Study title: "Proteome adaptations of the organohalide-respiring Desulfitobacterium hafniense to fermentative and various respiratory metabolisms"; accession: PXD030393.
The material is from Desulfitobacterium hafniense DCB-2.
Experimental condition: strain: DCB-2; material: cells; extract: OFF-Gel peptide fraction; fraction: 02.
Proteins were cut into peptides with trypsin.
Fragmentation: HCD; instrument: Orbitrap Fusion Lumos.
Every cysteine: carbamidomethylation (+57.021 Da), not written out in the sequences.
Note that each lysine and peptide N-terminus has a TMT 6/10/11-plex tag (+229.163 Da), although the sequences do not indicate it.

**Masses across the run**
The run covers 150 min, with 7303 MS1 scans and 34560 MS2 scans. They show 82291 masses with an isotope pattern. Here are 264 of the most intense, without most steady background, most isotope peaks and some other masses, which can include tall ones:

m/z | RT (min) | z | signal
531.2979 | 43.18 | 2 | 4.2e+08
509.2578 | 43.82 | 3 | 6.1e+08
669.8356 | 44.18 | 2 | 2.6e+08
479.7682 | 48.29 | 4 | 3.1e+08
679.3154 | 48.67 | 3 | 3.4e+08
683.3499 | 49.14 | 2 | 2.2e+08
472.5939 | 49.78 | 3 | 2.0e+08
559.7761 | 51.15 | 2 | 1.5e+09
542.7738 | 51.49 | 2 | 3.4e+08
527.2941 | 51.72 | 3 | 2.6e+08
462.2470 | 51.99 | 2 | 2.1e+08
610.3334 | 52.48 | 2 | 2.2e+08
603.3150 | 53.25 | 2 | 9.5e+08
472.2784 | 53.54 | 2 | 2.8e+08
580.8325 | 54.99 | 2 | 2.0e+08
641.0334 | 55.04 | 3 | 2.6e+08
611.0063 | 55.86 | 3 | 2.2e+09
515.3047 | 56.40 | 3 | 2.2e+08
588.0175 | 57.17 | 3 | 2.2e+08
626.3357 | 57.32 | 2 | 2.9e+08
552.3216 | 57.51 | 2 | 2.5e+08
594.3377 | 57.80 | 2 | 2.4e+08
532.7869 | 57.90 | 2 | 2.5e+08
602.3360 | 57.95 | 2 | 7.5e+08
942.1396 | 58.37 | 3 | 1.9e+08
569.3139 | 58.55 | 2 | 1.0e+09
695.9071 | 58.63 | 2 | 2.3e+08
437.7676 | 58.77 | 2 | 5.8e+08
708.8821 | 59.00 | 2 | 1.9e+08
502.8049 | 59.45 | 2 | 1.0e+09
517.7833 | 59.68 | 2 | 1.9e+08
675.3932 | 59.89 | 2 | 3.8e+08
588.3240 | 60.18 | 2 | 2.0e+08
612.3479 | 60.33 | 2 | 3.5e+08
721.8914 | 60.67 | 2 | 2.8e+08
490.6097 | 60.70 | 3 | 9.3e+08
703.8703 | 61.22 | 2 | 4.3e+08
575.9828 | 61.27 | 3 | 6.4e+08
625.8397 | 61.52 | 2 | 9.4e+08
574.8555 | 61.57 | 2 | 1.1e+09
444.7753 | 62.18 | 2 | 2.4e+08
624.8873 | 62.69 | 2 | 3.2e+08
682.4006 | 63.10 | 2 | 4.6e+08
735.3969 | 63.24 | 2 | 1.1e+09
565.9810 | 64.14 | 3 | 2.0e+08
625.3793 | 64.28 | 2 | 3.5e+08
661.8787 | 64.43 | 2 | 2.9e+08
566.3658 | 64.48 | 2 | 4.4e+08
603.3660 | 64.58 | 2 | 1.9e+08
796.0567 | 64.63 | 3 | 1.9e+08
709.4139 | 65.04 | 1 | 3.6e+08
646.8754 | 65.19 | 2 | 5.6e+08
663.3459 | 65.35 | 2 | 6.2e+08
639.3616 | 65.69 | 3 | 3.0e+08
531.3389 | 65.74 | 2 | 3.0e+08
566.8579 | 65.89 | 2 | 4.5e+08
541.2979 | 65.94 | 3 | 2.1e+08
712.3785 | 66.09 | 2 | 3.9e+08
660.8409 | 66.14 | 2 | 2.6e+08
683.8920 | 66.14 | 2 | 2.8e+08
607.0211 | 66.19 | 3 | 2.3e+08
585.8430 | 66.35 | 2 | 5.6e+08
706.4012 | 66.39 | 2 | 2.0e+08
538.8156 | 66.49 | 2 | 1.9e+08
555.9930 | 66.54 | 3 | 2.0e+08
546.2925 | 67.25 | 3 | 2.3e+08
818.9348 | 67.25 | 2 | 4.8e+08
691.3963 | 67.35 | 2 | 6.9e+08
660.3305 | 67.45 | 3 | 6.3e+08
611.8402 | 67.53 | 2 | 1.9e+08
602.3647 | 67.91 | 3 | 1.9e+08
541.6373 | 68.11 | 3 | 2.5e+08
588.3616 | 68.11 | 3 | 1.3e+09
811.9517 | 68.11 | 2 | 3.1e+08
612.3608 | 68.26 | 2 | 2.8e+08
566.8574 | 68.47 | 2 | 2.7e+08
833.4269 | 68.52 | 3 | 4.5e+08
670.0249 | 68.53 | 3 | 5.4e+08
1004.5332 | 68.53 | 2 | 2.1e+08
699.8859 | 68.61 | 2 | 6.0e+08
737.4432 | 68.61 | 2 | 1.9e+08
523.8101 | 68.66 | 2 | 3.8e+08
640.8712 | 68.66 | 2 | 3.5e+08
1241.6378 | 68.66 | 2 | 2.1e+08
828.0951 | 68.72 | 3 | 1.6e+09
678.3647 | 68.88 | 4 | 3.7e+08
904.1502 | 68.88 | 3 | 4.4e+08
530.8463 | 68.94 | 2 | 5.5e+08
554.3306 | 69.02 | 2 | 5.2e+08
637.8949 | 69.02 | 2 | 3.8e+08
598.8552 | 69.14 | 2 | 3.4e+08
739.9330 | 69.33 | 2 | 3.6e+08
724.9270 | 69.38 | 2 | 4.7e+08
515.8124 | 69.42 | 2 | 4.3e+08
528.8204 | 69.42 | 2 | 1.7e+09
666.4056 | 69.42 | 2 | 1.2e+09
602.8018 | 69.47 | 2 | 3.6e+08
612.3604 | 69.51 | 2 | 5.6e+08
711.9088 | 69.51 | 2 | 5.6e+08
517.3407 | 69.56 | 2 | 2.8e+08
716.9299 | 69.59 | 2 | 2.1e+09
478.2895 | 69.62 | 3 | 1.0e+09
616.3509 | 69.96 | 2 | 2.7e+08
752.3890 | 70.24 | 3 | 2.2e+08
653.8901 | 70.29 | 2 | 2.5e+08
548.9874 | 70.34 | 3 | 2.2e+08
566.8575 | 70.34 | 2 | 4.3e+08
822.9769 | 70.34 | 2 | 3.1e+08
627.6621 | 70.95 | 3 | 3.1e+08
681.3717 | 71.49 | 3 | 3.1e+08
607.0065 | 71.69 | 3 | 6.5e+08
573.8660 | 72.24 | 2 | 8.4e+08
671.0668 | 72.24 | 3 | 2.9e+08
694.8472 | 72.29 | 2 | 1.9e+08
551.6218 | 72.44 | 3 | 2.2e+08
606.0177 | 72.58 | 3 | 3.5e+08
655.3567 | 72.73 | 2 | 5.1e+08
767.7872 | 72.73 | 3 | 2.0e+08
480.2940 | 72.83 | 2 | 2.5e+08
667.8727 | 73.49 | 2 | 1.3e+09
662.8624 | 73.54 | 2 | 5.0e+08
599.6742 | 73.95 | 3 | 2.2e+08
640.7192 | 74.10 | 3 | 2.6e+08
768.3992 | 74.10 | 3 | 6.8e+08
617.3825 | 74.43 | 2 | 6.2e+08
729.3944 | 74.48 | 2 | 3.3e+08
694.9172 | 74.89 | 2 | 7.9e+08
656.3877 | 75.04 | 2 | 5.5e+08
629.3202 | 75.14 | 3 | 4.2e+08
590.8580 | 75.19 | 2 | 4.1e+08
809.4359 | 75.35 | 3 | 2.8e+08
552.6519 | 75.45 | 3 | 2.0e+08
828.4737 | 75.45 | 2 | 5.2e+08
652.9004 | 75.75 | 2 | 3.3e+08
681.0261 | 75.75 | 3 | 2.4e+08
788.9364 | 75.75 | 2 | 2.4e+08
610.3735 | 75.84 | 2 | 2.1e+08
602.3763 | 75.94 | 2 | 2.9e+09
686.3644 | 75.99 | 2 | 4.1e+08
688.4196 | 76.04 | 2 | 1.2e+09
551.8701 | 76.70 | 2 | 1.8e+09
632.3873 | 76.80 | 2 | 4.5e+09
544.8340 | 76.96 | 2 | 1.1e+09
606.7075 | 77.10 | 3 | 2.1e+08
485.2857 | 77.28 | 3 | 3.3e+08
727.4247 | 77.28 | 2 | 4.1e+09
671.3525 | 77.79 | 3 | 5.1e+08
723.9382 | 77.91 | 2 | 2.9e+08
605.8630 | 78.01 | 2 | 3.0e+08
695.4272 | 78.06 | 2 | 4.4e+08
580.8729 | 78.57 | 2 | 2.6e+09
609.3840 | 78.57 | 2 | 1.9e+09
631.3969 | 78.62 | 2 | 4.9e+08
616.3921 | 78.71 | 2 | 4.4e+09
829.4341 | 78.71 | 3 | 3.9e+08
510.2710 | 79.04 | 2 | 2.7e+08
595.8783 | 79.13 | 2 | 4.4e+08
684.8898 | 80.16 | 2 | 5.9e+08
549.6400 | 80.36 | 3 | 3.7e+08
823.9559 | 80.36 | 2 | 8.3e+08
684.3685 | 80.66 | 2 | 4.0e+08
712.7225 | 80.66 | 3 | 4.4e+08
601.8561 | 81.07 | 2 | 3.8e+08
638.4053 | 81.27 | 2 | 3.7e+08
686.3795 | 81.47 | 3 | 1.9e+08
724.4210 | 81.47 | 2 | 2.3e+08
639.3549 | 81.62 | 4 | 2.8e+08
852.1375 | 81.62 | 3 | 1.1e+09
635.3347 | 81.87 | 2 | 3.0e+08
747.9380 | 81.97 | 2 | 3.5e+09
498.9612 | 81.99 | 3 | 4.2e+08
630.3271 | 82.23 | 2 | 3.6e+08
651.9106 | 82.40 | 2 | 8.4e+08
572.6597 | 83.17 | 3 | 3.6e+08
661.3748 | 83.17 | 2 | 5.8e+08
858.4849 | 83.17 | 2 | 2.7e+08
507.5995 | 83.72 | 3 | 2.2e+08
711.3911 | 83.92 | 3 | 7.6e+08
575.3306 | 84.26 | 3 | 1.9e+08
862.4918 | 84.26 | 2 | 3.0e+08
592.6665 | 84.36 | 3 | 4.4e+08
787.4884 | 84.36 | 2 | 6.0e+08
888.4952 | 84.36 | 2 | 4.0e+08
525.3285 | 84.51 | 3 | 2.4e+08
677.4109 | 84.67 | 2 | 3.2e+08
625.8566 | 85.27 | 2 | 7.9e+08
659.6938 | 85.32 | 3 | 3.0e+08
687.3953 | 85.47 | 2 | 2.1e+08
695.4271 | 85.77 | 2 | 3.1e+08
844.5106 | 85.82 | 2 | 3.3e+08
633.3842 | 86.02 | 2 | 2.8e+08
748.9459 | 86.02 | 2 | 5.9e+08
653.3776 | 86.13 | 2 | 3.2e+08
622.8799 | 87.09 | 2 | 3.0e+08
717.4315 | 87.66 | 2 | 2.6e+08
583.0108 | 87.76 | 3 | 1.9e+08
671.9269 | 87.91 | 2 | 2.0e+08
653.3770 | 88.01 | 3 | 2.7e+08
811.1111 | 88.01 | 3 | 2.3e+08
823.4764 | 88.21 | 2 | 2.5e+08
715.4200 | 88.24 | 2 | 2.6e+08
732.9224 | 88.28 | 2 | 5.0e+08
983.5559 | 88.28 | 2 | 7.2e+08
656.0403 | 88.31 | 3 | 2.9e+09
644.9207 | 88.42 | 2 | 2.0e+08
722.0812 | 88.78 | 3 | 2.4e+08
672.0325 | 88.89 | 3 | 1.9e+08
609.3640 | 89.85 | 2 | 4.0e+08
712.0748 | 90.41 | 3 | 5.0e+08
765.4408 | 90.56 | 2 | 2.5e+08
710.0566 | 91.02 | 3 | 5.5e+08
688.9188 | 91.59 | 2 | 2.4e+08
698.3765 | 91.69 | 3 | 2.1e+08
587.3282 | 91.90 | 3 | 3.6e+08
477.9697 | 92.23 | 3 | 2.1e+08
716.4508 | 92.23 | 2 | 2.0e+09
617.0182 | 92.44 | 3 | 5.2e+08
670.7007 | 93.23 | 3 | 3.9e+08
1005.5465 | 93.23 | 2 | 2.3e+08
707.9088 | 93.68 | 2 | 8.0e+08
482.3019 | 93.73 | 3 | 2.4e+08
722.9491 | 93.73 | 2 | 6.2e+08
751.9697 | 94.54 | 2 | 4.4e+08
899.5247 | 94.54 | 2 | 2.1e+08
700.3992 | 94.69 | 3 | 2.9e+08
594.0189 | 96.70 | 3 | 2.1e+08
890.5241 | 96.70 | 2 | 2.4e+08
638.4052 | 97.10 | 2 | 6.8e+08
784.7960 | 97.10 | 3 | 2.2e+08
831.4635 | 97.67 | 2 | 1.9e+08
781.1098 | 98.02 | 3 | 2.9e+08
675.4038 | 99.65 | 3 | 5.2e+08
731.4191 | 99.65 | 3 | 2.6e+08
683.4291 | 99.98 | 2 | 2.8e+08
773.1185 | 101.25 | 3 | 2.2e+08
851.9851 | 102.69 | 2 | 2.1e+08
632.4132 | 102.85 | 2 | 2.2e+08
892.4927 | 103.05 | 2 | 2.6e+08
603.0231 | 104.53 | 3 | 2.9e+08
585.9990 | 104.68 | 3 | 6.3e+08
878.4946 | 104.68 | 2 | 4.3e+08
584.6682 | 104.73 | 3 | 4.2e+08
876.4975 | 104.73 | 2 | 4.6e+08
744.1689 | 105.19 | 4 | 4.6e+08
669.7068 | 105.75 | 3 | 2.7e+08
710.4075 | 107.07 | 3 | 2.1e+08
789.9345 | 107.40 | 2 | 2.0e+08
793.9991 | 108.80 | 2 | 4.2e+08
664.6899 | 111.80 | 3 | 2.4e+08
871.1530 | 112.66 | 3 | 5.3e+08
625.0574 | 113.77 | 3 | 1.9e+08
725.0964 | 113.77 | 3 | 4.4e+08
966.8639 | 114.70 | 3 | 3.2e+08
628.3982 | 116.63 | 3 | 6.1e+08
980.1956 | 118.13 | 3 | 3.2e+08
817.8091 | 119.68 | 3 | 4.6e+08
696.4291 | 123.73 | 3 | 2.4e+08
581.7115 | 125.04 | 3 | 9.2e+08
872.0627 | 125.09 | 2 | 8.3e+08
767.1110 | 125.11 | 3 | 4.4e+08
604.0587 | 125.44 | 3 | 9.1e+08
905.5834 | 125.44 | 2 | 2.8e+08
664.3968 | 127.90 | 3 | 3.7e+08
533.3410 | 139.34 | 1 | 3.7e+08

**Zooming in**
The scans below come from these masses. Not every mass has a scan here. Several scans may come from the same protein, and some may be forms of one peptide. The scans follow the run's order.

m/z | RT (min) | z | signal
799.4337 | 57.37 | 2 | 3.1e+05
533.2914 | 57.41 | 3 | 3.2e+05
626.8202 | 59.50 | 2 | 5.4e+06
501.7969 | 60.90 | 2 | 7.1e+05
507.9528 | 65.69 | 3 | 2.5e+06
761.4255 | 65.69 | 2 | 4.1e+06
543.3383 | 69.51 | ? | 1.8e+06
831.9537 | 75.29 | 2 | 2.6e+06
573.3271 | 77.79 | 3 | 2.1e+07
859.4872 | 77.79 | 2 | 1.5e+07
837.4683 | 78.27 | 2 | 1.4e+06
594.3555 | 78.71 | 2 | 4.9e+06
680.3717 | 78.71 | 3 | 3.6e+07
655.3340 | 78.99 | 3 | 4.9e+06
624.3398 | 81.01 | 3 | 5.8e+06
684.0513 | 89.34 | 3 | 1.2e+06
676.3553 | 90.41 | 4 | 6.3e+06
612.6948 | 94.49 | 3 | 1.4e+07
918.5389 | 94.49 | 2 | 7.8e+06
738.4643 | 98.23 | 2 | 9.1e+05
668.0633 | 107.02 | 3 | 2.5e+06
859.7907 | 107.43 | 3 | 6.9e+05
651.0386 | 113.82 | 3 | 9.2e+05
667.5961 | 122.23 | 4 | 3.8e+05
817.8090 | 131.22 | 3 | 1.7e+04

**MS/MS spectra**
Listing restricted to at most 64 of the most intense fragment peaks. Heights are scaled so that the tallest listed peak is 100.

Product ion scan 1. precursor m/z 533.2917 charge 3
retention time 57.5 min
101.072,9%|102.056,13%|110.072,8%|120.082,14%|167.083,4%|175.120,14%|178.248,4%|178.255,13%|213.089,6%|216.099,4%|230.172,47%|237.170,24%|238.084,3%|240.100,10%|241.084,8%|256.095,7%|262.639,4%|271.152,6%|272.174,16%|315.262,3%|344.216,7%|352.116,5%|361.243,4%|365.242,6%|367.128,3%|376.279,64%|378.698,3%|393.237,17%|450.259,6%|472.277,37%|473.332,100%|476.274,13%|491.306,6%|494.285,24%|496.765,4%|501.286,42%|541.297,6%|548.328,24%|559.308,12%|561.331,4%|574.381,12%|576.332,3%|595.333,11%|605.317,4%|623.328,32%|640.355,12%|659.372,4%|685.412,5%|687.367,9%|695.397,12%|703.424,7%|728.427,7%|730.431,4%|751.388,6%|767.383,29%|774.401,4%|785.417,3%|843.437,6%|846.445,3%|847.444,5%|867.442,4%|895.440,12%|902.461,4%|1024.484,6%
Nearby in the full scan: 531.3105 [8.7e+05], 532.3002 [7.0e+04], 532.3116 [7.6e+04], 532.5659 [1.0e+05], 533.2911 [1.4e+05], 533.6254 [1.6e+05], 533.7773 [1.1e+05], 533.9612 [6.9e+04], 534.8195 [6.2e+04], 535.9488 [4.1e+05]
Candidate sequences:
* NQSQSQFGDK at M+1 [high]
Annotated peaks:
101.072  imm. Q
120.082  imm. F
230.172  whole tag
344.216  b1+
376.279  y1+
472.277  b2+
491.306  y2+
541.297  b3-H2O+
548.328  y3+
559.308  b3+
659.372  a4+
687.367  b4+
695.397  y4+
774.401  b5+
902.461  b6+

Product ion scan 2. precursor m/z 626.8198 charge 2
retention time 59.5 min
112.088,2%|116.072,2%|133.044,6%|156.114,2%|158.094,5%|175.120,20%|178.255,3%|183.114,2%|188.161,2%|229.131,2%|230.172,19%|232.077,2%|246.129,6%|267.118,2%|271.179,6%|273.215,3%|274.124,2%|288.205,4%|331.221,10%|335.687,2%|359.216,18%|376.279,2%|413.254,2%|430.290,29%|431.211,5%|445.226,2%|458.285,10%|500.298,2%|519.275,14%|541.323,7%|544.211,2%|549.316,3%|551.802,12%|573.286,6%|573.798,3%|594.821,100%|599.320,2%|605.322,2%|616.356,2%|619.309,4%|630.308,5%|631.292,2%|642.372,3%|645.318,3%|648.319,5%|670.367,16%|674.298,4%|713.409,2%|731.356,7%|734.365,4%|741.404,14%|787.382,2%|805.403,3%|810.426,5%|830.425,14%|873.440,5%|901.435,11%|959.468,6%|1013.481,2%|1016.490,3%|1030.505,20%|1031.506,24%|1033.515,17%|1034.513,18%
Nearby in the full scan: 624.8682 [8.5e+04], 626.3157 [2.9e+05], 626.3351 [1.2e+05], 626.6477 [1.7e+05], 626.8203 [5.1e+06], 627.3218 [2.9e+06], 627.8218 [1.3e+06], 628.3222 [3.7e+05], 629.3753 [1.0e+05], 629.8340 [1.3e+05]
Candidate sequences:
* EVM[Oxidation]EACLR [high]
Annotated peaks:
112.088  imm. R-NH3
133.044  imm. C(cam)
158.094  y1-NH3+
175.120  y1+
230.172  whole tag
271.179  y2-NH3+
288.205  y2+
331.221  a1+
359.216  b1+
430.290  a2+
431.211  y3-NH3+
458.285  b2+
519.275  y4+
541.323  b3-CH4SO+
594.821  precursor-CH4SO++
605.322  b3+
630.308  y5-H2O+
631.292  y5-NH3+
648.319  y5+
670.367  b4-CH4SO+
731.356  y6-CH4SO+
734.365  b4+
741.404  b5-CH4SO+
805.403  b5+
830.425  y7-CH4SO+
901.435  b6-CH4SO+

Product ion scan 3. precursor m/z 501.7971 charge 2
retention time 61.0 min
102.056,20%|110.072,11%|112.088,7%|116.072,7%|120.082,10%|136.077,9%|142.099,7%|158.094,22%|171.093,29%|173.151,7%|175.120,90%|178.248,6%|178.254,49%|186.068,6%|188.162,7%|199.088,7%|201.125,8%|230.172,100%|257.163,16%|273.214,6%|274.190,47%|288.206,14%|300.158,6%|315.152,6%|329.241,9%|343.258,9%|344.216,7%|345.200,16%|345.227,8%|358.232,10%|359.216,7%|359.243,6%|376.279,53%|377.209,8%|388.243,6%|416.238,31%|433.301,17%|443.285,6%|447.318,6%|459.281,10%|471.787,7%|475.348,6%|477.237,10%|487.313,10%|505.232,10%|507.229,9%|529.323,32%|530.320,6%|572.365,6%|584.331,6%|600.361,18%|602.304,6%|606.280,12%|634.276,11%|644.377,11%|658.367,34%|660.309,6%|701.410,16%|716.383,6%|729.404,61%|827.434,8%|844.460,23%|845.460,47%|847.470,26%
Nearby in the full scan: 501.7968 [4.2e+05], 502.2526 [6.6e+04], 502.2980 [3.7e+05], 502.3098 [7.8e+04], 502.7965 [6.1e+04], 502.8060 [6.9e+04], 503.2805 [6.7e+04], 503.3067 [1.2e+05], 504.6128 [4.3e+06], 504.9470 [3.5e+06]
Candidate sequences:
* EGLEAVR [high]
Annotated peaks:
102.056  imm. E
112.088  imm. R-NH3
158.094  y1-NH3+
175.120  y1+
230.172  whole tag
257.163  y2-NH3+
274.190  y2+
300.158  internal GLE
345.227  y3+
359.216  b1+
388.243  a2+
416.238  b2+
529.323  b3+
644.377  y6+
658.367  b4+
701.410  a5+
729.404  b5+

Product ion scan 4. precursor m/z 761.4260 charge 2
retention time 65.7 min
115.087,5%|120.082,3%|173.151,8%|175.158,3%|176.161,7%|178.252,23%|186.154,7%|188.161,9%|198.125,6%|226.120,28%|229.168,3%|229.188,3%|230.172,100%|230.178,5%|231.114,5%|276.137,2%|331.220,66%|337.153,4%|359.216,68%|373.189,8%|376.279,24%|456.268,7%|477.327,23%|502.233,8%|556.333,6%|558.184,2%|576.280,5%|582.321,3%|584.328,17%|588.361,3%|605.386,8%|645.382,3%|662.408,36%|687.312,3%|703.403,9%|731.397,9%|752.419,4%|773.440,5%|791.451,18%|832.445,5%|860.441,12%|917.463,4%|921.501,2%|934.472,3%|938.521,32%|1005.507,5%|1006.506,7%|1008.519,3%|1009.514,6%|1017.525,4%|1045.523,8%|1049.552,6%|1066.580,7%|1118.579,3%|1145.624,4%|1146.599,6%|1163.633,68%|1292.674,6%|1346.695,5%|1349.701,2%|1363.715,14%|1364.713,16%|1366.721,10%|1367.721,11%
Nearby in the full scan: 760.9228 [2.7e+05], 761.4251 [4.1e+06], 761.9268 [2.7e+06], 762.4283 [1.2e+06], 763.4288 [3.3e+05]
Candidate sequences:
* EPQFEGQTK [high]
Annotated peaks:
120.082  imm. F
198.125  internal PQ-CO
226.120  internal PQ
230.172  whole tag
276.137  internal QF
331.220  a1+
359.216  b1+
373.189  internal PQF
376.279  y1+
456.268  b2+
477.327  y2+
502.233  internal PQFE
556.333  a3+
582.321  y8++
584.328  b3+
588.361  y3-NH3+
605.386  y3+
645.382  y4-NH3+
662.408  y4+
687.312  internal PQFEGQ
703.403  a4+
731.397  b4+
752.419  precursor-H2O++
773.440  y5-H2O+
791.451  y5+
832.445  a5+
860.441  b5+
917.463  b6+
921.501  y6-NH3+
938.521  y6+
1017.525  a7+
1045.523  b7+
1049.552  y7-NH3+
1066.580  y7+
1145.624  y8-H2O+
1146.599  y8-NH3+
1163.633  y8+

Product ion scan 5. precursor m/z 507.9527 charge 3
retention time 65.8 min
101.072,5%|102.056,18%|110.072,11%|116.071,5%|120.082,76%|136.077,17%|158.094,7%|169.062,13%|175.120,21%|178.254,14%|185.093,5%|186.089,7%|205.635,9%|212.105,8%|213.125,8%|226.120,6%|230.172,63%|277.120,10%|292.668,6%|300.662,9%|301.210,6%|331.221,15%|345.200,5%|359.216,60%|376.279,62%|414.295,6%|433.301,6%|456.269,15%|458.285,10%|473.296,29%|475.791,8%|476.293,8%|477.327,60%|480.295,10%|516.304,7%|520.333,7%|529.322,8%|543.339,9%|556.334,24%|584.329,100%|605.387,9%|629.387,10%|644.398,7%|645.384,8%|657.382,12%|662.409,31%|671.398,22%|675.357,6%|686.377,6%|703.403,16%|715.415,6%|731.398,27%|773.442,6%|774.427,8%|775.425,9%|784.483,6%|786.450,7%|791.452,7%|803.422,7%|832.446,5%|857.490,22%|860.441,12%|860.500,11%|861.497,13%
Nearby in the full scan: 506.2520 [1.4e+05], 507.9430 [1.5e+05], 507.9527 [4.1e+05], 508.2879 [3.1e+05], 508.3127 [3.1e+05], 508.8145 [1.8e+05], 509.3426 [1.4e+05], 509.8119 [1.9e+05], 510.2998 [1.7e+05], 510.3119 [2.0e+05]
Same neutral mass as scan 4, in a different charge state and at about the same time. Recurring here: scan 4's b3+, b4+, b5+, y1+, y2+, y3+, y4+ and y5+.
Candidate sequences:
* EPQFEGQTK [high]
Annotated peaks:
101.072  imm. Q
102.056  imm. E
120.082  imm. F
158.094  internal GQ-CO
186.089  internal GQ
226.120  internal PQ
230.172  whole tag
277.120  internal FE
331.221  a1+
359.216  b1+
376.279  y1+
456.269  b2+
477.327  y2+
556.334  a3+
584.329  b3+
605.387  y3+
644.398  y4-H2O+
645.384  y4-NH3+
662.409  y4+
703.403  a4+
731.398  b4+
773.442  y5-H2O+
774.427  y5-NH3+
791.452  y5+
832.446  a5+
860.441  b5+

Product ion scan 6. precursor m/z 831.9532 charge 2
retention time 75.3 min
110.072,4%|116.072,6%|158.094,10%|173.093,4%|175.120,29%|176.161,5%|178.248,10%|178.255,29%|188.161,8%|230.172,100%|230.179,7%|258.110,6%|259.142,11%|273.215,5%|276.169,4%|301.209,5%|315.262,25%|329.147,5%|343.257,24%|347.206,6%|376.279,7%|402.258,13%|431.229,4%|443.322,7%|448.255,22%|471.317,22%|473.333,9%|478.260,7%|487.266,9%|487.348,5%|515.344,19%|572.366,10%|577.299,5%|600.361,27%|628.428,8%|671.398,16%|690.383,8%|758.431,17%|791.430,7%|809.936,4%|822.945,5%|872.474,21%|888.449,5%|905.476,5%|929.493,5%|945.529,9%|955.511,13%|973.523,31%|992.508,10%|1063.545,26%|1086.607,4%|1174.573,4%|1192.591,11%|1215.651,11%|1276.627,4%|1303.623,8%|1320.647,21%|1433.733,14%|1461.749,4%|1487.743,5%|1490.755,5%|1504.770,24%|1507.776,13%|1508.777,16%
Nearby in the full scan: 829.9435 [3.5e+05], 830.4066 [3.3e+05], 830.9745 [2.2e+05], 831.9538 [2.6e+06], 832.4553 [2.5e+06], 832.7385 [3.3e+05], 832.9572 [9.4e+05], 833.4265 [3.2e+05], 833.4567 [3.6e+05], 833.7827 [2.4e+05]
Candidate sequences:
* LQEASNTIETATR [high]
Annotated peaks:
158.094  y1-NH3+
173.093  internal TA
175.120  y1+
230.172  whole tag
258.110  internal QE
259.142  y2-NH3+
276.169  y2+
315.262  a1+
329.147  internal QEA
343.257  b1+
347.206  y3+
431.229  y4-NH3+
443.322  a2+
448.255  y4+
471.317  b2+
572.366  a3+
577.299  y5+
600.361  b3+
671.398  b4+
690.383  y6+
758.431  b5+
791.430  y7+
822.945  precursor-H2O++
872.474  b6+
888.449  y8-NH3+
905.476  y8+
945.529  a7+
955.511  b7-H2O+
973.523  b7+
992.508  y9+
1063.545  y10+
1086.607  b8+
1174.573  y11-H2O+
1192.591  y11+
1215.651  b9+
1303.623  y12-NH3+
1320.647  y12+

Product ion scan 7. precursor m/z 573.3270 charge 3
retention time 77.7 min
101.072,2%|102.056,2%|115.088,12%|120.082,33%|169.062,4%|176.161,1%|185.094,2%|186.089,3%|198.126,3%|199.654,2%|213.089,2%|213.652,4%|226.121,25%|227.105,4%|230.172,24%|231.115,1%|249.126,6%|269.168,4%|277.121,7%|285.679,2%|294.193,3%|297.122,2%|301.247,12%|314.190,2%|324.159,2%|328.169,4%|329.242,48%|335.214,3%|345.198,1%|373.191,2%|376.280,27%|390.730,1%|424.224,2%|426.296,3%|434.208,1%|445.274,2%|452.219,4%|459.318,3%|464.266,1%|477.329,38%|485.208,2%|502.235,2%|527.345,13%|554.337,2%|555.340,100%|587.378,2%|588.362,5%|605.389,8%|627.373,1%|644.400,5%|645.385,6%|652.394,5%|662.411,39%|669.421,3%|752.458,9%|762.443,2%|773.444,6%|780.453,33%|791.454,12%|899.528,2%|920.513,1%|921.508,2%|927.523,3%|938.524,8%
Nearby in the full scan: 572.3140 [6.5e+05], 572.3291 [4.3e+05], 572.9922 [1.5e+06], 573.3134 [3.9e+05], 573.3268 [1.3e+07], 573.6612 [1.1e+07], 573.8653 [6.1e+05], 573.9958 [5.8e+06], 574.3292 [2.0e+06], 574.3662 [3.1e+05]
Compared with scan 4, this peptide measures about 196.12 Da heavier. Recurring here: that scan's y1+, y2+, y3+, y4+, y5+ and y6+. Shifted by that mass: scan 4's b1+ to 555.340 (b3+ here), b2+ to 652.394 (b4+ here), b3+ to 780.453 (b5+ here), b4+ to 927.523 (b6+ here).
Candidate sequences:
* VPEPQFEGQTK [high]
Annotated peaks:
101.072  imm. Q
102.056  imm. E
120.082  imm. F
186.089  internal GQ
198.126  internal PQ-CO
226.121  internal PQ
227.105  internal PE
230.172  whole tag
249.126  internal FE-CO
277.121  internal FE
294.193  y3-H2O++
301.247  a1+
324.159  internal PEP
329.242  b1+
373.191  internal PQF
376.280  y1+
426.296  b2+
452.219  internal PEPQ
459.318  y2-H2O+
477.329  y2+
502.235  internal EPQF
527.345  a3+
555.340  b3+
587.378  y3-H2O+
588.362  y3-NH3+
605.389  y3+
644.400  y4-H2O+
645.385  y4-NH3+
652.394  b4+
662.411  y4+
752.458  a5+
762.443  b5-H2O+
773.444  y5-H2O+
780.453  b5+
791.454  y5+
899.528  a6+
920.513  y6-H2O+
927.523  b6+
938.524  y6+

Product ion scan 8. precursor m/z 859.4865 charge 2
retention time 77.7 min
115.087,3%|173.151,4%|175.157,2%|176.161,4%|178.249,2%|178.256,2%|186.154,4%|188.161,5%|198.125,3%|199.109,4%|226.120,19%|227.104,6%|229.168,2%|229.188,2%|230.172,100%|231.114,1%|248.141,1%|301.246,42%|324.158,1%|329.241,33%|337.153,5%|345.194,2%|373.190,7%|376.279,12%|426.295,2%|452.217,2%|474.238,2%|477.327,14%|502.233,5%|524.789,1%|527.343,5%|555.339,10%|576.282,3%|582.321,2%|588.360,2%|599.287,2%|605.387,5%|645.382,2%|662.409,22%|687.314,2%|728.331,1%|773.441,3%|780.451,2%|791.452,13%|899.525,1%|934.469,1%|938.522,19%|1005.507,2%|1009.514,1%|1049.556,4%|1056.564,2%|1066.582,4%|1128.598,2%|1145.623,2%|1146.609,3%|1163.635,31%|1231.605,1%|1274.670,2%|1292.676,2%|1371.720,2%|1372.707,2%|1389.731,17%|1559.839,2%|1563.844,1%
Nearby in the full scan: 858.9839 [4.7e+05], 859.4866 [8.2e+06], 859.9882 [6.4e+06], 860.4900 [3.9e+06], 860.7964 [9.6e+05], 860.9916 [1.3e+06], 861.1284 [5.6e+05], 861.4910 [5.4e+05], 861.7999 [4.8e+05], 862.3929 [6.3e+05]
The same neutral mass as scan 7, at another charge and at about the same time. Shared peaks include scan 7's b3+, b5+, y1+, y2+, y3+, y4+, y5+ and y6+.
Candidate sequences:
* VPEPQFEGQTK [high]
Annotated peaks:
198.125  internal PQ-CO
199.109  internal PE-CO
226.120  internal PQ
227.104  internal PE
230.172  whole tag
301.246  a1+
324.158  internal PEP
329.241  b1+
373.190  internal PQF
376.279  y1+
426.295  b2+
452.217  internal PEPQ
477.327  y2+
502.233  internal EPQF
524.789  y7-H2O++
527.343  a3+
555.339  b3+
582.321  y8++
588.360  y3-NH3+
599.287  internal PEPQF
605.387  y3+
645.382  y4-NH3+
662.409  y4+
687.314  internal PQFEGQ
728.331  internal PEPQFE
773.441  y5-H2O+
780.451  b5+
791.452  y5+
938.522  y6+
1049.556  y7-NH3+
1056.564  b7+
1066.582  y7+
1145.623  y8-H2O+
1146.609  y8-NH3+
1163.635  y8+
1274.670  y9-H2O+
1292.676  y9+
1371.720  y10-H2O+
1372.707  y10-NH3+
1389.731  y10+

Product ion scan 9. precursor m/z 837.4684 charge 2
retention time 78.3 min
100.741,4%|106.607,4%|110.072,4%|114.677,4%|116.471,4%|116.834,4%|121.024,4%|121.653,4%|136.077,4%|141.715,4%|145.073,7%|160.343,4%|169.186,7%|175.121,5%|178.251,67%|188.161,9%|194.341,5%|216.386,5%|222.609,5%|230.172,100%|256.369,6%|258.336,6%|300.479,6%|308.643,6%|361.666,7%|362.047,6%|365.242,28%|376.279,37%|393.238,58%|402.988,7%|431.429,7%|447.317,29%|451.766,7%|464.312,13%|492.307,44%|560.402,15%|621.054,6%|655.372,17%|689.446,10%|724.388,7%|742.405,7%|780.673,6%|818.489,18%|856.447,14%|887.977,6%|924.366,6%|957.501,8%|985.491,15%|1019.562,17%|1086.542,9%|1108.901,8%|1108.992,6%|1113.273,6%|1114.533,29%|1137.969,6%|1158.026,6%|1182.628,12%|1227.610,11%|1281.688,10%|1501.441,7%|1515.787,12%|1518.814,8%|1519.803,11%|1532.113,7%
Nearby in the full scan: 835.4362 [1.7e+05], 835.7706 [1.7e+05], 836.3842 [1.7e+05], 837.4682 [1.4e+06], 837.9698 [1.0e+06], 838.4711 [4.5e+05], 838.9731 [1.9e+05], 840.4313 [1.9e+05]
Candidate sequences:
* YVYSNEELAK [high]
Annotated peaks:
136.077  imm. Y
230.172  whole tag
365.242  a1+
376.279  y1+
393.238  b1+
447.317  y2+
464.312  a2+
492.307  b2+
560.402  y3+
655.372  b3+
689.446  y4+
724.388  b4-H2O+
742.405  b4+
818.489  y5+
856.447  b5+
957.501  a6+
985.491  b6+
1019.562  y7+
1086.542  a7+
1114.533  b7+
1182.628  y8+
1227.610  b8+
1281.688  y9+

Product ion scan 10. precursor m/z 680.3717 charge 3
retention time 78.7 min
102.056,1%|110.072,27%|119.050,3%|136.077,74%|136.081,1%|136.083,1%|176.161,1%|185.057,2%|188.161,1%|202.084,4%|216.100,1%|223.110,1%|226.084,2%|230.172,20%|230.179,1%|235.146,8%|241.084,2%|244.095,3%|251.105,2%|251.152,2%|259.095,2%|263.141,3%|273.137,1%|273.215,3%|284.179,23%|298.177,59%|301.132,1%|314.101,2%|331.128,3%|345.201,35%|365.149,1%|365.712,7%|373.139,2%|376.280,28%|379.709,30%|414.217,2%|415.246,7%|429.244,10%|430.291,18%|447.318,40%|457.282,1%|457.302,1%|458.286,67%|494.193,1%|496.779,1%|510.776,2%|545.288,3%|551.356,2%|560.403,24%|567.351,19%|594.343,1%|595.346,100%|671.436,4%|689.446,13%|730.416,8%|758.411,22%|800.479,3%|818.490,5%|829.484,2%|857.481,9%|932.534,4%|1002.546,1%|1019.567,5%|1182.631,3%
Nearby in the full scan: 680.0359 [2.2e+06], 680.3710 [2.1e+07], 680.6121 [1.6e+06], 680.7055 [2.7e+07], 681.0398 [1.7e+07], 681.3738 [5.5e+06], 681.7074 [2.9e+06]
Against scan 9, this peptide measures about 365.17 Da heavier. The peaks in common include scan 9's y1+, y2+, y3+, y4+, y5+, y7+ and y8+. Shifted by that mass: that scan's b1+ to 758.411 (b4+ here), b2+ to 857.481 (b5+ here).
Candidate sequences:
* DIHYVYSNEELAK [high]
Annotated peaks:
102.056  imm. E
110.072  imm. H
136.077  imm. Y
202.084  internal SN
216.100  internal NE-CO
223.110  internal YS-CO
226.084  internal NE-H2O
230.172  whole tag
235.146  internal YV-CO
241.084  internal EE-H2O
244.095  internal NE
251.105  internal YS
251.152  internal IH
259.095  internal EE
263.141  internal YV
273.137  internal HY-CO
298.177  b3++
301.132  internal HY
331.128  internal SNE
345.201  b1+
365.149  internal YSN
373.139  internal NEE
376.280  y1+
379.709  b4++
414.217  internal IHY
429.244  b5++
430.291  a2+
447.318  y2+
458.286  b2+
494.193  internal YSNE
510.776  b6++
545.288  b7-H2O++
560.403  y3+
567.351  a3+
595.346  b3+
671.436  y4-H2O+
689.446  y4+
730.416  a4+
758.411  b4+
800.479  y5-H2O+
818.490  y5+
829.484  a5+
857.481  b5+
932.534  y6+
1002.546  y7-NH3+
1019.567  y7+
1182.631  y8+

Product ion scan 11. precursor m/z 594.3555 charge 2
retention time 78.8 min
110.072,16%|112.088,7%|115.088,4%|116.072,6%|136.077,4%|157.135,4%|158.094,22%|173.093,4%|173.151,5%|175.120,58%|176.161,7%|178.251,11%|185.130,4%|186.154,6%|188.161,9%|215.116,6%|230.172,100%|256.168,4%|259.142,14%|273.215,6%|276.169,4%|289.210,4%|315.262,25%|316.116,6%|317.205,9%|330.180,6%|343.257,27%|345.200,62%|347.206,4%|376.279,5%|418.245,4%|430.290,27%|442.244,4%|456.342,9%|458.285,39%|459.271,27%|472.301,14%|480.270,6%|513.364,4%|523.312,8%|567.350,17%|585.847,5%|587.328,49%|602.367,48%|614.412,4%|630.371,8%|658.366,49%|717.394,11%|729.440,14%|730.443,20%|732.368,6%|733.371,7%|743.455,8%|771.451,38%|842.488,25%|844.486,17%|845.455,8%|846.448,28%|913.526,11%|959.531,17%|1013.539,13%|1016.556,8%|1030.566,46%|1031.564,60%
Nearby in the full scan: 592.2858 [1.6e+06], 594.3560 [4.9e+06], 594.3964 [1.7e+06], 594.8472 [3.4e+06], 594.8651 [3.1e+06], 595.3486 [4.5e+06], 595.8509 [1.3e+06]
Candidate sequences: unassigned

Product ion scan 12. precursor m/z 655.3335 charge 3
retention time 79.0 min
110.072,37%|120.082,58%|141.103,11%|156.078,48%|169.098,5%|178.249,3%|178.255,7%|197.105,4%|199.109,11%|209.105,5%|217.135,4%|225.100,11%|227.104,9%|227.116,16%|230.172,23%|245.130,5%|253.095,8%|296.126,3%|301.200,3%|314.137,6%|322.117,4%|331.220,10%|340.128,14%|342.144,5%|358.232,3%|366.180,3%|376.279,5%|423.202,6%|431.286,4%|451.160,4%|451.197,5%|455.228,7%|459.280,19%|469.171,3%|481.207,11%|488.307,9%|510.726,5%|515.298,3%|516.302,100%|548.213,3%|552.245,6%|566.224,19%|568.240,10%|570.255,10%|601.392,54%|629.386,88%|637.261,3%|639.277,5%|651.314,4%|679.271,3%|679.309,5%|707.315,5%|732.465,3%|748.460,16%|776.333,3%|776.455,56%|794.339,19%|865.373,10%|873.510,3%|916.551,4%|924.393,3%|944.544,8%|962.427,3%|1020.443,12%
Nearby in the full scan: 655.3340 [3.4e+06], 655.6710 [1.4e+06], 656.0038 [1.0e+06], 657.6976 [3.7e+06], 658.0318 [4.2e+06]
Candidate sequences:
* TQGIFPAPESHDLDAH [high]
Annotated peaks:
110.072  imm. H
120.082  imm. F
141.103  internal PA-CO
156.078  y1+
169.098  internal PA
197.105  internal SH-CO
199.109  internal PE-CO
209.105  y2-H2O+
217.135  internal FP-CO
225.100  internal SH
227.104  internal PE
227.116  y2+
230.172  whole tag
245.130  internal FP
253.095  internal HD
296.126  internal PES-H2O
314.137  internal PES
322.117  internal SHD-H2O
331.220  b1+
340.128  internal SHD
342.144  y3+
366.180  internal HDL
431.286  a2+
451.197  internal PESH
455.228  y4+
459.280  b2+
469.171  internal ESHD
481.207  internal HDLD
488.307  a3+
510.726  y9++
516.302  b3+
552.245  y5-H2O+
566.224  internal PESHD
570.255  y5+
601.392  a4+
629.386  b4+
679.309  internal PESHDL
707.315  y6+
748.460  a5+
776.333  y7-H2O+
776.455  b5+
873.510  b6+
916.551  a7+
944.544  b7+
1020.443  y9+

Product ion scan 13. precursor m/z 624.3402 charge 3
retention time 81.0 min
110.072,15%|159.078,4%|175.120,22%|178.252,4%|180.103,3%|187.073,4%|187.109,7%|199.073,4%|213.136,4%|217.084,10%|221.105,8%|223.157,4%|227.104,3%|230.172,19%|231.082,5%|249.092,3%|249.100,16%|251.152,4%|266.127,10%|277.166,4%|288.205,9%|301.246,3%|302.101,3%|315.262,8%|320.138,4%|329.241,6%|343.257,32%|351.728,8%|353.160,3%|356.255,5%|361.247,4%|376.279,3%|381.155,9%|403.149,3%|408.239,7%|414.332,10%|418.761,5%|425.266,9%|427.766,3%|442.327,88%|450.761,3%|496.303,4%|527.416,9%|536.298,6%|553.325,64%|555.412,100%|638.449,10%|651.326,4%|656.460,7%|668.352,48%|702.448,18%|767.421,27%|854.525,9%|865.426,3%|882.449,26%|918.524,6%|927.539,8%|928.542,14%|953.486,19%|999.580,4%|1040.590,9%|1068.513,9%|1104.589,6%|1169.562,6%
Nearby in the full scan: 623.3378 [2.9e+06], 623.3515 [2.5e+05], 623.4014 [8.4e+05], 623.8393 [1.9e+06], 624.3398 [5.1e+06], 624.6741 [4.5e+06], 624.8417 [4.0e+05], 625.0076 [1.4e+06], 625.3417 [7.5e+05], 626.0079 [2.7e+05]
Candidate sequences:
* LVIM[Oxidation]TDADVDGAHIR [high]
Annotated peaks:
110.072  imm. H
159.078  internal DA-CO
175.120  y1+
187.073  internal DA
199.073  internal TD-H2O
213.136  y3++
217.084  internal TD
223.157  internal HI-CO
230.172  whole tag
231.082  internal M[Oxidation]T-H2O
249.092  internal M[Oxidation]T
251.152  internal HI
266.127  internal GAH
277.166  y5++
288.205  y2+
302.101  internal DAD
315.262  a1+
343.257  b1+
381.155  internal DGAH
403.149  internal TDAD
408.239  y3-NH3+
414.332  a2+
425.266  y3+
442.327  b2+
496.303  y4+
527.416  a3+
536.298  y5-NH3+
553.325  y5+
555.412  b3+
638.449  b4-CH4SO+
651.326  y6-NH3+
668.352  y6+
702.448  b4+
767.421  y7+
854.525  b6-CH4SO+
865.426  y8-NH3+
882.449  y8+
918.524  b6+
953.486  y9+
1040.590  b8-CH4SO+
1068.513  y10+
1104.589  b8+
1169.562  y11+

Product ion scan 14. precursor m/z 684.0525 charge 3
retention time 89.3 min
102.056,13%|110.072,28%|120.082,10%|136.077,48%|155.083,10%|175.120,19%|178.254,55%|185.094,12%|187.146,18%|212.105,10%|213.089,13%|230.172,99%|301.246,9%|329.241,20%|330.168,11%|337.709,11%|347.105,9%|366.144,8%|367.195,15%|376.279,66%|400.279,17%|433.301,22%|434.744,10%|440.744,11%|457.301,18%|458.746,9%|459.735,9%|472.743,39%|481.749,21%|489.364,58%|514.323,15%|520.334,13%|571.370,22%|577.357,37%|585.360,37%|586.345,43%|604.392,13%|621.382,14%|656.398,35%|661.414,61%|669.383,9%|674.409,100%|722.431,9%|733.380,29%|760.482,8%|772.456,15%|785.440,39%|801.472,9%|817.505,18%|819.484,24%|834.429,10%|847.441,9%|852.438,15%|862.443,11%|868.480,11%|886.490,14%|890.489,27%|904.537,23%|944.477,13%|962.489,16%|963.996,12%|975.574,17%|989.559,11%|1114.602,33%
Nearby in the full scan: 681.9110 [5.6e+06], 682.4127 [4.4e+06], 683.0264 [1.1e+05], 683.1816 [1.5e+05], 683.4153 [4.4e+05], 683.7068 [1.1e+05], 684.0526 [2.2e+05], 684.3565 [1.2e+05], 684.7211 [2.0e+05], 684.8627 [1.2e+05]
Candidate sequences:
* GLGEM[Oxidation]QTLASGVGDLK [high]
Annotated peaks:
102.056  imm. E
230.172  whole tag
376.279  y1+
400.279  b2+
457.301  b3+
489.364  y2+
586.345  b4+
604.392  y3+
661.414  y4+
669.383  b5-CH4SO+
733.380  b5+
760.482  y5+
817.505  y6+
904.537  y7+
944.477  b7-H2O+
962.489  b7+
975.574  y8+

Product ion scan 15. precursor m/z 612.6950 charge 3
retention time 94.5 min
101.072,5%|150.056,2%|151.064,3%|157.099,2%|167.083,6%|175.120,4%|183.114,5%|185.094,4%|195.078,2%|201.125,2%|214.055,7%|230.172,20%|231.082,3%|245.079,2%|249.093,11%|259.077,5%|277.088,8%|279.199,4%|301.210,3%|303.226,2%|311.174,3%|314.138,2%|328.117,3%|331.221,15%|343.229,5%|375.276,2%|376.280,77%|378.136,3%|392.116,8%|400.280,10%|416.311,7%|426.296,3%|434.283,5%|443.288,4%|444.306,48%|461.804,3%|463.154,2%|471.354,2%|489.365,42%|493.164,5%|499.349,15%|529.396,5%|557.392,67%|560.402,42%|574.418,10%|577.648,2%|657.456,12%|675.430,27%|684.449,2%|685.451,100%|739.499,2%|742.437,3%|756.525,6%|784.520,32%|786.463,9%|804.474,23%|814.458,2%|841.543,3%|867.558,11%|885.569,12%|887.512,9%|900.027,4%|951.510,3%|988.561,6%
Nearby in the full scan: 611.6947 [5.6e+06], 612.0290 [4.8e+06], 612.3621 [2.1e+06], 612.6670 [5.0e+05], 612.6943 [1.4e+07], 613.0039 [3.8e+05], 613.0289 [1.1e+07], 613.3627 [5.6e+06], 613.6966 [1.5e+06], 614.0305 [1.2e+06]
Candidate sequences:
* TILQVTM[Oxidation]EDAIK [high]
Annotated peaks:
101.072  imm. Q
183.114  internal VT-H2O
201.125  internal VT
230.172  whole tag
231.082  internal TM[Oxidation]-H2O
245.079  internal ED
249.093  internal TM[Oxidation]
259.077  internal M[Oxidation]E-H2O
277.088  internal M[Oxidation]E
303.226  a1+
331.221  b1+
376.280  y1+
378.136  internal TM[Oxidation]E
392.116  internal M[Oxidation]ED
416.311  a2+
426.296  b2-H2O+
444.306  b2+
463.154  internal M[Oxidation]EDA
471.354  y2-H2O+
489.365  y2+
493.164  internal TM[Oxidation]ED
529.396  a3+
557.392  b3+
560.402  y3+
657.456  a4+
675.430  y4+
685.451  b4+
756.525  a5+
784.520  b5+
786.463  y5-H2O+
804.474  y5+
867.558  b6-H2O+
885.569  b6+
887.512  y6-CH4SO+
951.510  y6+
988.561  y7-CH4SO+

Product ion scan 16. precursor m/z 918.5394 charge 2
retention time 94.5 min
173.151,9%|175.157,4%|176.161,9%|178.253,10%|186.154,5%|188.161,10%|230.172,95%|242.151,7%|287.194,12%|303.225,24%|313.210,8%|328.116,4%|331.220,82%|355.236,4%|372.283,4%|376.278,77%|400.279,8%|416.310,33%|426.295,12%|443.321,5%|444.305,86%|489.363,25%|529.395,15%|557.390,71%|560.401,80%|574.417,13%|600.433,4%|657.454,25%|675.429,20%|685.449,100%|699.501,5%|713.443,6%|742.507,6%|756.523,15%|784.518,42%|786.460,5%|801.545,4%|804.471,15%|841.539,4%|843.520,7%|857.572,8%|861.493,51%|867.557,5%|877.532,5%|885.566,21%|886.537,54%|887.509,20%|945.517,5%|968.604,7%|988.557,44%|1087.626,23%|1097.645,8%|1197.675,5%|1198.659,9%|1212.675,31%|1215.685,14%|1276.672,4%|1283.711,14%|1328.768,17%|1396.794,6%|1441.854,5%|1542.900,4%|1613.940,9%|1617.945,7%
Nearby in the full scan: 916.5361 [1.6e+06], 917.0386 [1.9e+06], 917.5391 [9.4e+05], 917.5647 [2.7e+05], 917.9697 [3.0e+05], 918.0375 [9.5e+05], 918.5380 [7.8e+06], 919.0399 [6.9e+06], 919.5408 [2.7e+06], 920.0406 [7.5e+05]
Same neutral mass as scan 15, at another charge and at about the same time. The peaks in common include that scan's b4+, b5+, b6+, y1+, y2+, y3+, y4+ and y5+.
Candidate sequences:
* TILQVTM[Oxidation]EDAIK [high]
Annotated peaks:
230.172  whole tag
242.151  internal LQ
303.225  a1+
331.220  b1+
355.236  internal ILQ
376.278  y1+
416.310  a2+
426.295  b2-H2O+
444.305  b2+
489.363  y2+
529.395  a3+
557.390  b3+
560.401  y3+
657.454  a4+
675.429  y4+
685.449  b4+
756.523  a5+
784.518  b5+
786.460  y5-H2O+
804.471  y5+
857.572  a6+
867.557  b6-H2O+
885.566  b6+
886.537  precursor-CH4SO++
887.509  y6-CH4SO+
968.604  b7-CH4SO+
988.557  y7-CH4SO+
1087.626  y8-CH4SO+
1097.645  b8-CH4SO+
1212.675  b9-CH4SO+
1215.685  y9-CH4SO+
1276.672  b9+
1283.711  b10-CH4SO+
1328.768  y10-CH4SO+
1396.794  b11-CH4SO+
1441.854  y11-CH4SO+

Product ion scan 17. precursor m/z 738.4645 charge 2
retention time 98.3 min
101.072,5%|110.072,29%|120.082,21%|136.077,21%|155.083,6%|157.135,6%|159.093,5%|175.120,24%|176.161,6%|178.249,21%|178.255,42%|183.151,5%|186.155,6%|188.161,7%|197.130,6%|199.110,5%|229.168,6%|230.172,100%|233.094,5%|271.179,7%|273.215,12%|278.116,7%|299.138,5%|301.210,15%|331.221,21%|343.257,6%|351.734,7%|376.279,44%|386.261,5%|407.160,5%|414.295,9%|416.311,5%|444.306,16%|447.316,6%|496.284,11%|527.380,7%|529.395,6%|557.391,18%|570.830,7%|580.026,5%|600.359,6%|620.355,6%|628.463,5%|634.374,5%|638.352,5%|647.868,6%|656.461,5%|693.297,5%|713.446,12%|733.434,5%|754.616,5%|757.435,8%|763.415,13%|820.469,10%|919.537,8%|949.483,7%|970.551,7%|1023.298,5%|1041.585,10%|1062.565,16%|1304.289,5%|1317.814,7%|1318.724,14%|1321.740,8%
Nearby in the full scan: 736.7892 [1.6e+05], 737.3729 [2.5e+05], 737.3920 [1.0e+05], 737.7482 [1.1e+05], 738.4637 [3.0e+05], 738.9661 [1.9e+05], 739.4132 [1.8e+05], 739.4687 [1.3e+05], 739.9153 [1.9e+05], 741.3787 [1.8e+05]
Candidate sequences:
* TILVSLEDK [fairly high]
Annotated peaks:
230.172  whole tag
331.221  b1+
376.279  y1+
416.311  a2+
444.306  b2+
529.395  a3+
557.391  b3+
620.355  y3+
628.463  a4+
656.461  b4+
733.434  y4+
820.469  y5+
919.537  y6+

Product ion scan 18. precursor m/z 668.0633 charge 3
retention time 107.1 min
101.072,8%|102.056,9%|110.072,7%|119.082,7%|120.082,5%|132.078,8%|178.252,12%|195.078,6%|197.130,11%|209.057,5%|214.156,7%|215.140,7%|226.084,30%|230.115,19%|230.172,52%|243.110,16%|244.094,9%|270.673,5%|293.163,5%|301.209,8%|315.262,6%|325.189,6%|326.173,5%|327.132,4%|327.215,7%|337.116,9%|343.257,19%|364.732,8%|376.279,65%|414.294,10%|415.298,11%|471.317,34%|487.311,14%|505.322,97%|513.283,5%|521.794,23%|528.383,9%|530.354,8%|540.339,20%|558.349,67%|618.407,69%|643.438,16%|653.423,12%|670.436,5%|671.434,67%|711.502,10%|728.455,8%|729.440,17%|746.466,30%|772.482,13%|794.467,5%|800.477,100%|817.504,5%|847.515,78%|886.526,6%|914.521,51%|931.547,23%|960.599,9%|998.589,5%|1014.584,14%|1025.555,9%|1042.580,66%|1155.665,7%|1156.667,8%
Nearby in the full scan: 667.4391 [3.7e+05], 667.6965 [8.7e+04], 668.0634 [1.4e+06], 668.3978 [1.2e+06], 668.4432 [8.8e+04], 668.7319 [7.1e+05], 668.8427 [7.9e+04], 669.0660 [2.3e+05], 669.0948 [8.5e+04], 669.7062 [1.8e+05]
Candidate sequences:
* LQSLENQITQLEK [high]
Annotated peaks:
101.072  imm. Q
102.056  imm. E
197.130  internal IT-H2O
215.140  internal IT
226.084  internal EN-H2O
230.115  internal TQ
230.172  whole tag
243.110  internal NQ
244.094  internal EN
315.262  a1+
343.257  b1+
364.732  y4-H2O++
376.279  y1+
471.317  b2+
487.311  y2-H2O+
505.322  y2+
530.354  a3+
540.339  b3-H2O+
558.349  b3+
618.407  y3+
643.438  a4+
653.423  b4-H2O+
671.434  b4+
728.455  y4-H2O+
729.440  y4-NH3+
746.466  y4+
772.482  a5+
800.477  b5+
847.515  y5+
886.526  a6+
914.521  b6+
960.599  y6+
1014.584  a7+
1025.555  b7-NH3+
1042.580  b7+
1155.665  b8+
1156.667  b8+ isotope

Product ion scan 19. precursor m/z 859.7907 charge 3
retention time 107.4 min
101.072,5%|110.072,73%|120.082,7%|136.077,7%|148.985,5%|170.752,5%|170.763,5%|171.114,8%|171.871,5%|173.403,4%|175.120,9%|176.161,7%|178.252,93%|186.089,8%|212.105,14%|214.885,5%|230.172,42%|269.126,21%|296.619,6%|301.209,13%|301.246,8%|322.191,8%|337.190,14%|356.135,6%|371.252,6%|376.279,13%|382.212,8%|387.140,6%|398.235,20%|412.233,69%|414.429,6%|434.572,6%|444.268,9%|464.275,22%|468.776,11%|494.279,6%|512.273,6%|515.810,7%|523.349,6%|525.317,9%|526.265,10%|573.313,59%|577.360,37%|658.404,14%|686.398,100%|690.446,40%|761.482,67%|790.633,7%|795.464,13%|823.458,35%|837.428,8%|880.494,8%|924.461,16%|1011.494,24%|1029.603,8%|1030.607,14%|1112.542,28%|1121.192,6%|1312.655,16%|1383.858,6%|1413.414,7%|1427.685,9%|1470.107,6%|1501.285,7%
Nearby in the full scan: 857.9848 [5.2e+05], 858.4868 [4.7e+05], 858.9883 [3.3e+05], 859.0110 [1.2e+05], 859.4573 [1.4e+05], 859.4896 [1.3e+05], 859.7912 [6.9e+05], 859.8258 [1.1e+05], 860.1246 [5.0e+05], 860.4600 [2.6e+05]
Candidate sequences:
* VDELHILTDSLTSSGANTATFR [high]
Annotated peaks:
110.072  imm. H
120.082  imm. F
175.120  y1+
186.089  internal AN
230.172  whole tag
301.246  a1+
322.191  y2+
412.233  b5++
444.268  b2+
468.776  b6++
494.279  y4+
525.317  b7++
573.313  b3+
658.404  a4+
686.398  b4+
795.464  a5+
823.458  b5+
837.428  y8+
924.461  y9+
1011.494  y10+
1112.542  y11+
1312.655  y13+
1427.685  y14+

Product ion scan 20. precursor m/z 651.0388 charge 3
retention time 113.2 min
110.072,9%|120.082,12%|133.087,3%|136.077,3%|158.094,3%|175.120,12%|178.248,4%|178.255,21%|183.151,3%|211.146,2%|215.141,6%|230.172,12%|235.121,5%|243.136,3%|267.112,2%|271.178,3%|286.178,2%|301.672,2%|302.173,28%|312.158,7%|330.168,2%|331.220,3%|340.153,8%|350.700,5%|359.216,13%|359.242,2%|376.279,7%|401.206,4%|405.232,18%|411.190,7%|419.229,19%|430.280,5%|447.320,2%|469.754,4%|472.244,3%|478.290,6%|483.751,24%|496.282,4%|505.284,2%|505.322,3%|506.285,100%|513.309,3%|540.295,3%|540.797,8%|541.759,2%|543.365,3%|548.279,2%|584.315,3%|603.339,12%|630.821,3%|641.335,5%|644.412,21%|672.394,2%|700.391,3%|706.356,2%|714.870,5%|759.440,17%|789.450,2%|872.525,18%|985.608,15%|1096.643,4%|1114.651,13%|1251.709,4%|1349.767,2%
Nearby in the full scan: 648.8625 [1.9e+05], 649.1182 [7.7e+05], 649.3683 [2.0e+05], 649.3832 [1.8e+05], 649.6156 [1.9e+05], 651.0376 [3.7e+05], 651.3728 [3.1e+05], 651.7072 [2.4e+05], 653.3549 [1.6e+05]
Candidate sequences:
* EFPPHELLDTLAAIR [high]
Annotated peaks:
110.072  imm. H
120.082  imm. F
158.094  y1-NH3+
175.120  y1+
215.141  internal TL
230.172  whole tag
235.121  internal PH
243.136  internal EL
267.112  internal HE
271.178  y2-NH3+
286.178  internal TLA
312.158  internal LDT-H2O
330.168  internal LDT
331.220  a1+
359.216  b1+
359.242  y3+
401.206  internal DTLA
419.229  b5++
430.280  y4+
478.290  a2+
483.751  b6++
506.285  b2+
540.295  b7++
543.365  y5+
603.339  b3+
644.412  y6+
672.394  a4+
700.391  b4+
759.440  y7+
872.525  y8+
985.608  y9+
1096.643  y10-H2O+
1114.651  y10+
1251.709  y11+

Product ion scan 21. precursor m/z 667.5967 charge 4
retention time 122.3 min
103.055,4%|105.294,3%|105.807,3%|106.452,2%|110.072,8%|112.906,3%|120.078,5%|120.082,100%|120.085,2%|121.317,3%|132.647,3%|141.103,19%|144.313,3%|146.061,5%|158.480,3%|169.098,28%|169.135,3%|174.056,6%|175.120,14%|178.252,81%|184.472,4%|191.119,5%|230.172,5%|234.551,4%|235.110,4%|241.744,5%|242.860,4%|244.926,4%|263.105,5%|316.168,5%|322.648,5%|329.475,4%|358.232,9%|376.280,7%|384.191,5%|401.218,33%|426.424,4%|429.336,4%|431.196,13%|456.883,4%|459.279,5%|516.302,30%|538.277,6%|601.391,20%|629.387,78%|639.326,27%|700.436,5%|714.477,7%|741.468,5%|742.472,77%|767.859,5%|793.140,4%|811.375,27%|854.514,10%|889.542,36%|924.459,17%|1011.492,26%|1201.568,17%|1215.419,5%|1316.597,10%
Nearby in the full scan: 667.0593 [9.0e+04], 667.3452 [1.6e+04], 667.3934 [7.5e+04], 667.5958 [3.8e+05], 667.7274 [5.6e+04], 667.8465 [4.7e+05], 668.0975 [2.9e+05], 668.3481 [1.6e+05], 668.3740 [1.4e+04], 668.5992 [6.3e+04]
Candidate sequences:
* QTGLLFFPAFDW[Trp->Kynurenin]SLGDTHPER [fairly high]
Annotated peaks:
110.072  imm. H
120.082  imm. F
141.103  internal PA-CO
169.098  internal PA
175.120  y1+
230.172  whole tag
235.110  internal FD-CO
263.105  internal FD
316.168  internal FPA
358.232  b1+
384.191  y3-NH3+
401.218  y3+
431.196  internal PAFD
459.279  b2+
516.302  b3+
538.277  y4+
601.391  a4+
629.387  b4+
639.326  y5+
714.477  a5+
742.472  b5+
767.859  y13++
811.375  y7+
889.542  b6+
924.459  y8+
1011.492  y9+
1201.568  y10+
1316.597  y11+

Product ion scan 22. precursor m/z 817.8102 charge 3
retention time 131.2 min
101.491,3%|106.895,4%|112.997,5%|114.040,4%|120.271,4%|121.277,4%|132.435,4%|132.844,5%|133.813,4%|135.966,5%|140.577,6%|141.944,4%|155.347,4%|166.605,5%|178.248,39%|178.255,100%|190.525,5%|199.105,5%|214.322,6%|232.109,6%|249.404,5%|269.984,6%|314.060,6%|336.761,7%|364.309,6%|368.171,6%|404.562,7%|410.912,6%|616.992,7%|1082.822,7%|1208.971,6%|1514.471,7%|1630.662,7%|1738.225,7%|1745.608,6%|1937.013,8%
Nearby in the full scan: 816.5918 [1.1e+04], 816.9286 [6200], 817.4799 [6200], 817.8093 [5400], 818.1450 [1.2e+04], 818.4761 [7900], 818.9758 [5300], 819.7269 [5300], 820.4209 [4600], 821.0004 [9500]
Candidate sequences: no reliable match

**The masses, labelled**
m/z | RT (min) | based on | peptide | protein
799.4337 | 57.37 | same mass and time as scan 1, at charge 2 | NQSQSQFGDK at M+1 | Flagellar protein FlaG protein (B8FTV5)
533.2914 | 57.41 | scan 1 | NQSQSQFGDK at M+1 | Flagellar protein FlaG protein (B8FTV5)
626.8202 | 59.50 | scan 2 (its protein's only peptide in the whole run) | EVM[Oxidation]EACLR | Radical SAM domain protein (B8FS89) (rests on one peptide)
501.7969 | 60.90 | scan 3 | EGLEAVR | gyrB
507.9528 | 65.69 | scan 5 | EPQFEGQTK | gyrB
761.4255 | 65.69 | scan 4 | EPQFEGQTK | gyrB
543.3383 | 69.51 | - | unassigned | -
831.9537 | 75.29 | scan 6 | LQEASNTIETATR | Recombinase RmuC (B8G1J7)
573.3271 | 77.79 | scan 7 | VPEPQFEGQTK | gyrB
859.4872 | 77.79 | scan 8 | VPEPQFEGQTK | gyrB
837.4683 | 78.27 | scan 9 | YVYSNEELAK | gyrB
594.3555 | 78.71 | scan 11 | unassigned | -
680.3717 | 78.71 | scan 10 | DIHYVYSNEELAK | gyrB
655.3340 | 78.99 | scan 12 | TQGIFPAPESHDLDAH | Histone deacetylase superfamily (B8FWE7)
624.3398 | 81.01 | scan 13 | LVIM[Oxidation]TDADVDGAHIR | gyrB
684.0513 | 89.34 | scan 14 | GLGEM[Oxidation]QTLASGVGDLK | Recombinase RmuC (B8G1J7)
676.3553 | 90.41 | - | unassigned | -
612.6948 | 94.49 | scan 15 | TILQVTM[Oxidation]EDAIK | gyrB
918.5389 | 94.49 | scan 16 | TILQVTM[Oxidation]EDAIK | gyrB
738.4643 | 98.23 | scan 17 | TILVSLEDK | Uncharacterized protein (B8FW30)
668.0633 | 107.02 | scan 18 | LQSLENQITQLEK | Recombinase RmuC (B8G1J7)
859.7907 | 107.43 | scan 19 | VDELHILTDSLTSSGANTATFR | Uncharacterized protein (B8FW30)
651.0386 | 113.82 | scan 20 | EFPPHELLDTLAAIR | Flagellar protein FlaG protein (B8FTV5)
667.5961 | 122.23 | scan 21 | QTGLLFFPAFDW[Trp->Kynurenin]SLGDTHPER | Histone deacetylase superfamily (B8FWE7)
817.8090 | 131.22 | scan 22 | unassigned | -

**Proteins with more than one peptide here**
- Scans 1 and 20: 2 peptides of Flagellar protein FlaG protein (Dhaf_4190, B8FTV5). These scans cover residues 46-55 and 109-123 of its 134 residues.
- Scans 3, 4, 5, 7, 8, 9, 10, 13, 15 and 16: 7 peptides of DNA gyrase subunit B (gyrB, B8FXX0). These scans cover residues 25-31, 338-348, 503-517, 552-564 and 601-612 of its 644 residues.
- Scans 6, 14 and 18: 3 peptides of Recombinase RmuC (Dhaf_3231, B8G1J7). These scans cover residues 42-54, 187-202 and 407-419 of its 449 residues.
- Scans 12 and 21: 2 peptides of Histone deacetylase superfamily (Dhaf_2733, B8FWE7). These scans cover residues 3-23 and 61-76 of its 441 residues.
- Scans 17 and 19: 2 peptides of Uncharacterized protein (Dhaf_0752, B8FW30). These scans cover residues 148-169 and 440-448 of its 600 residues.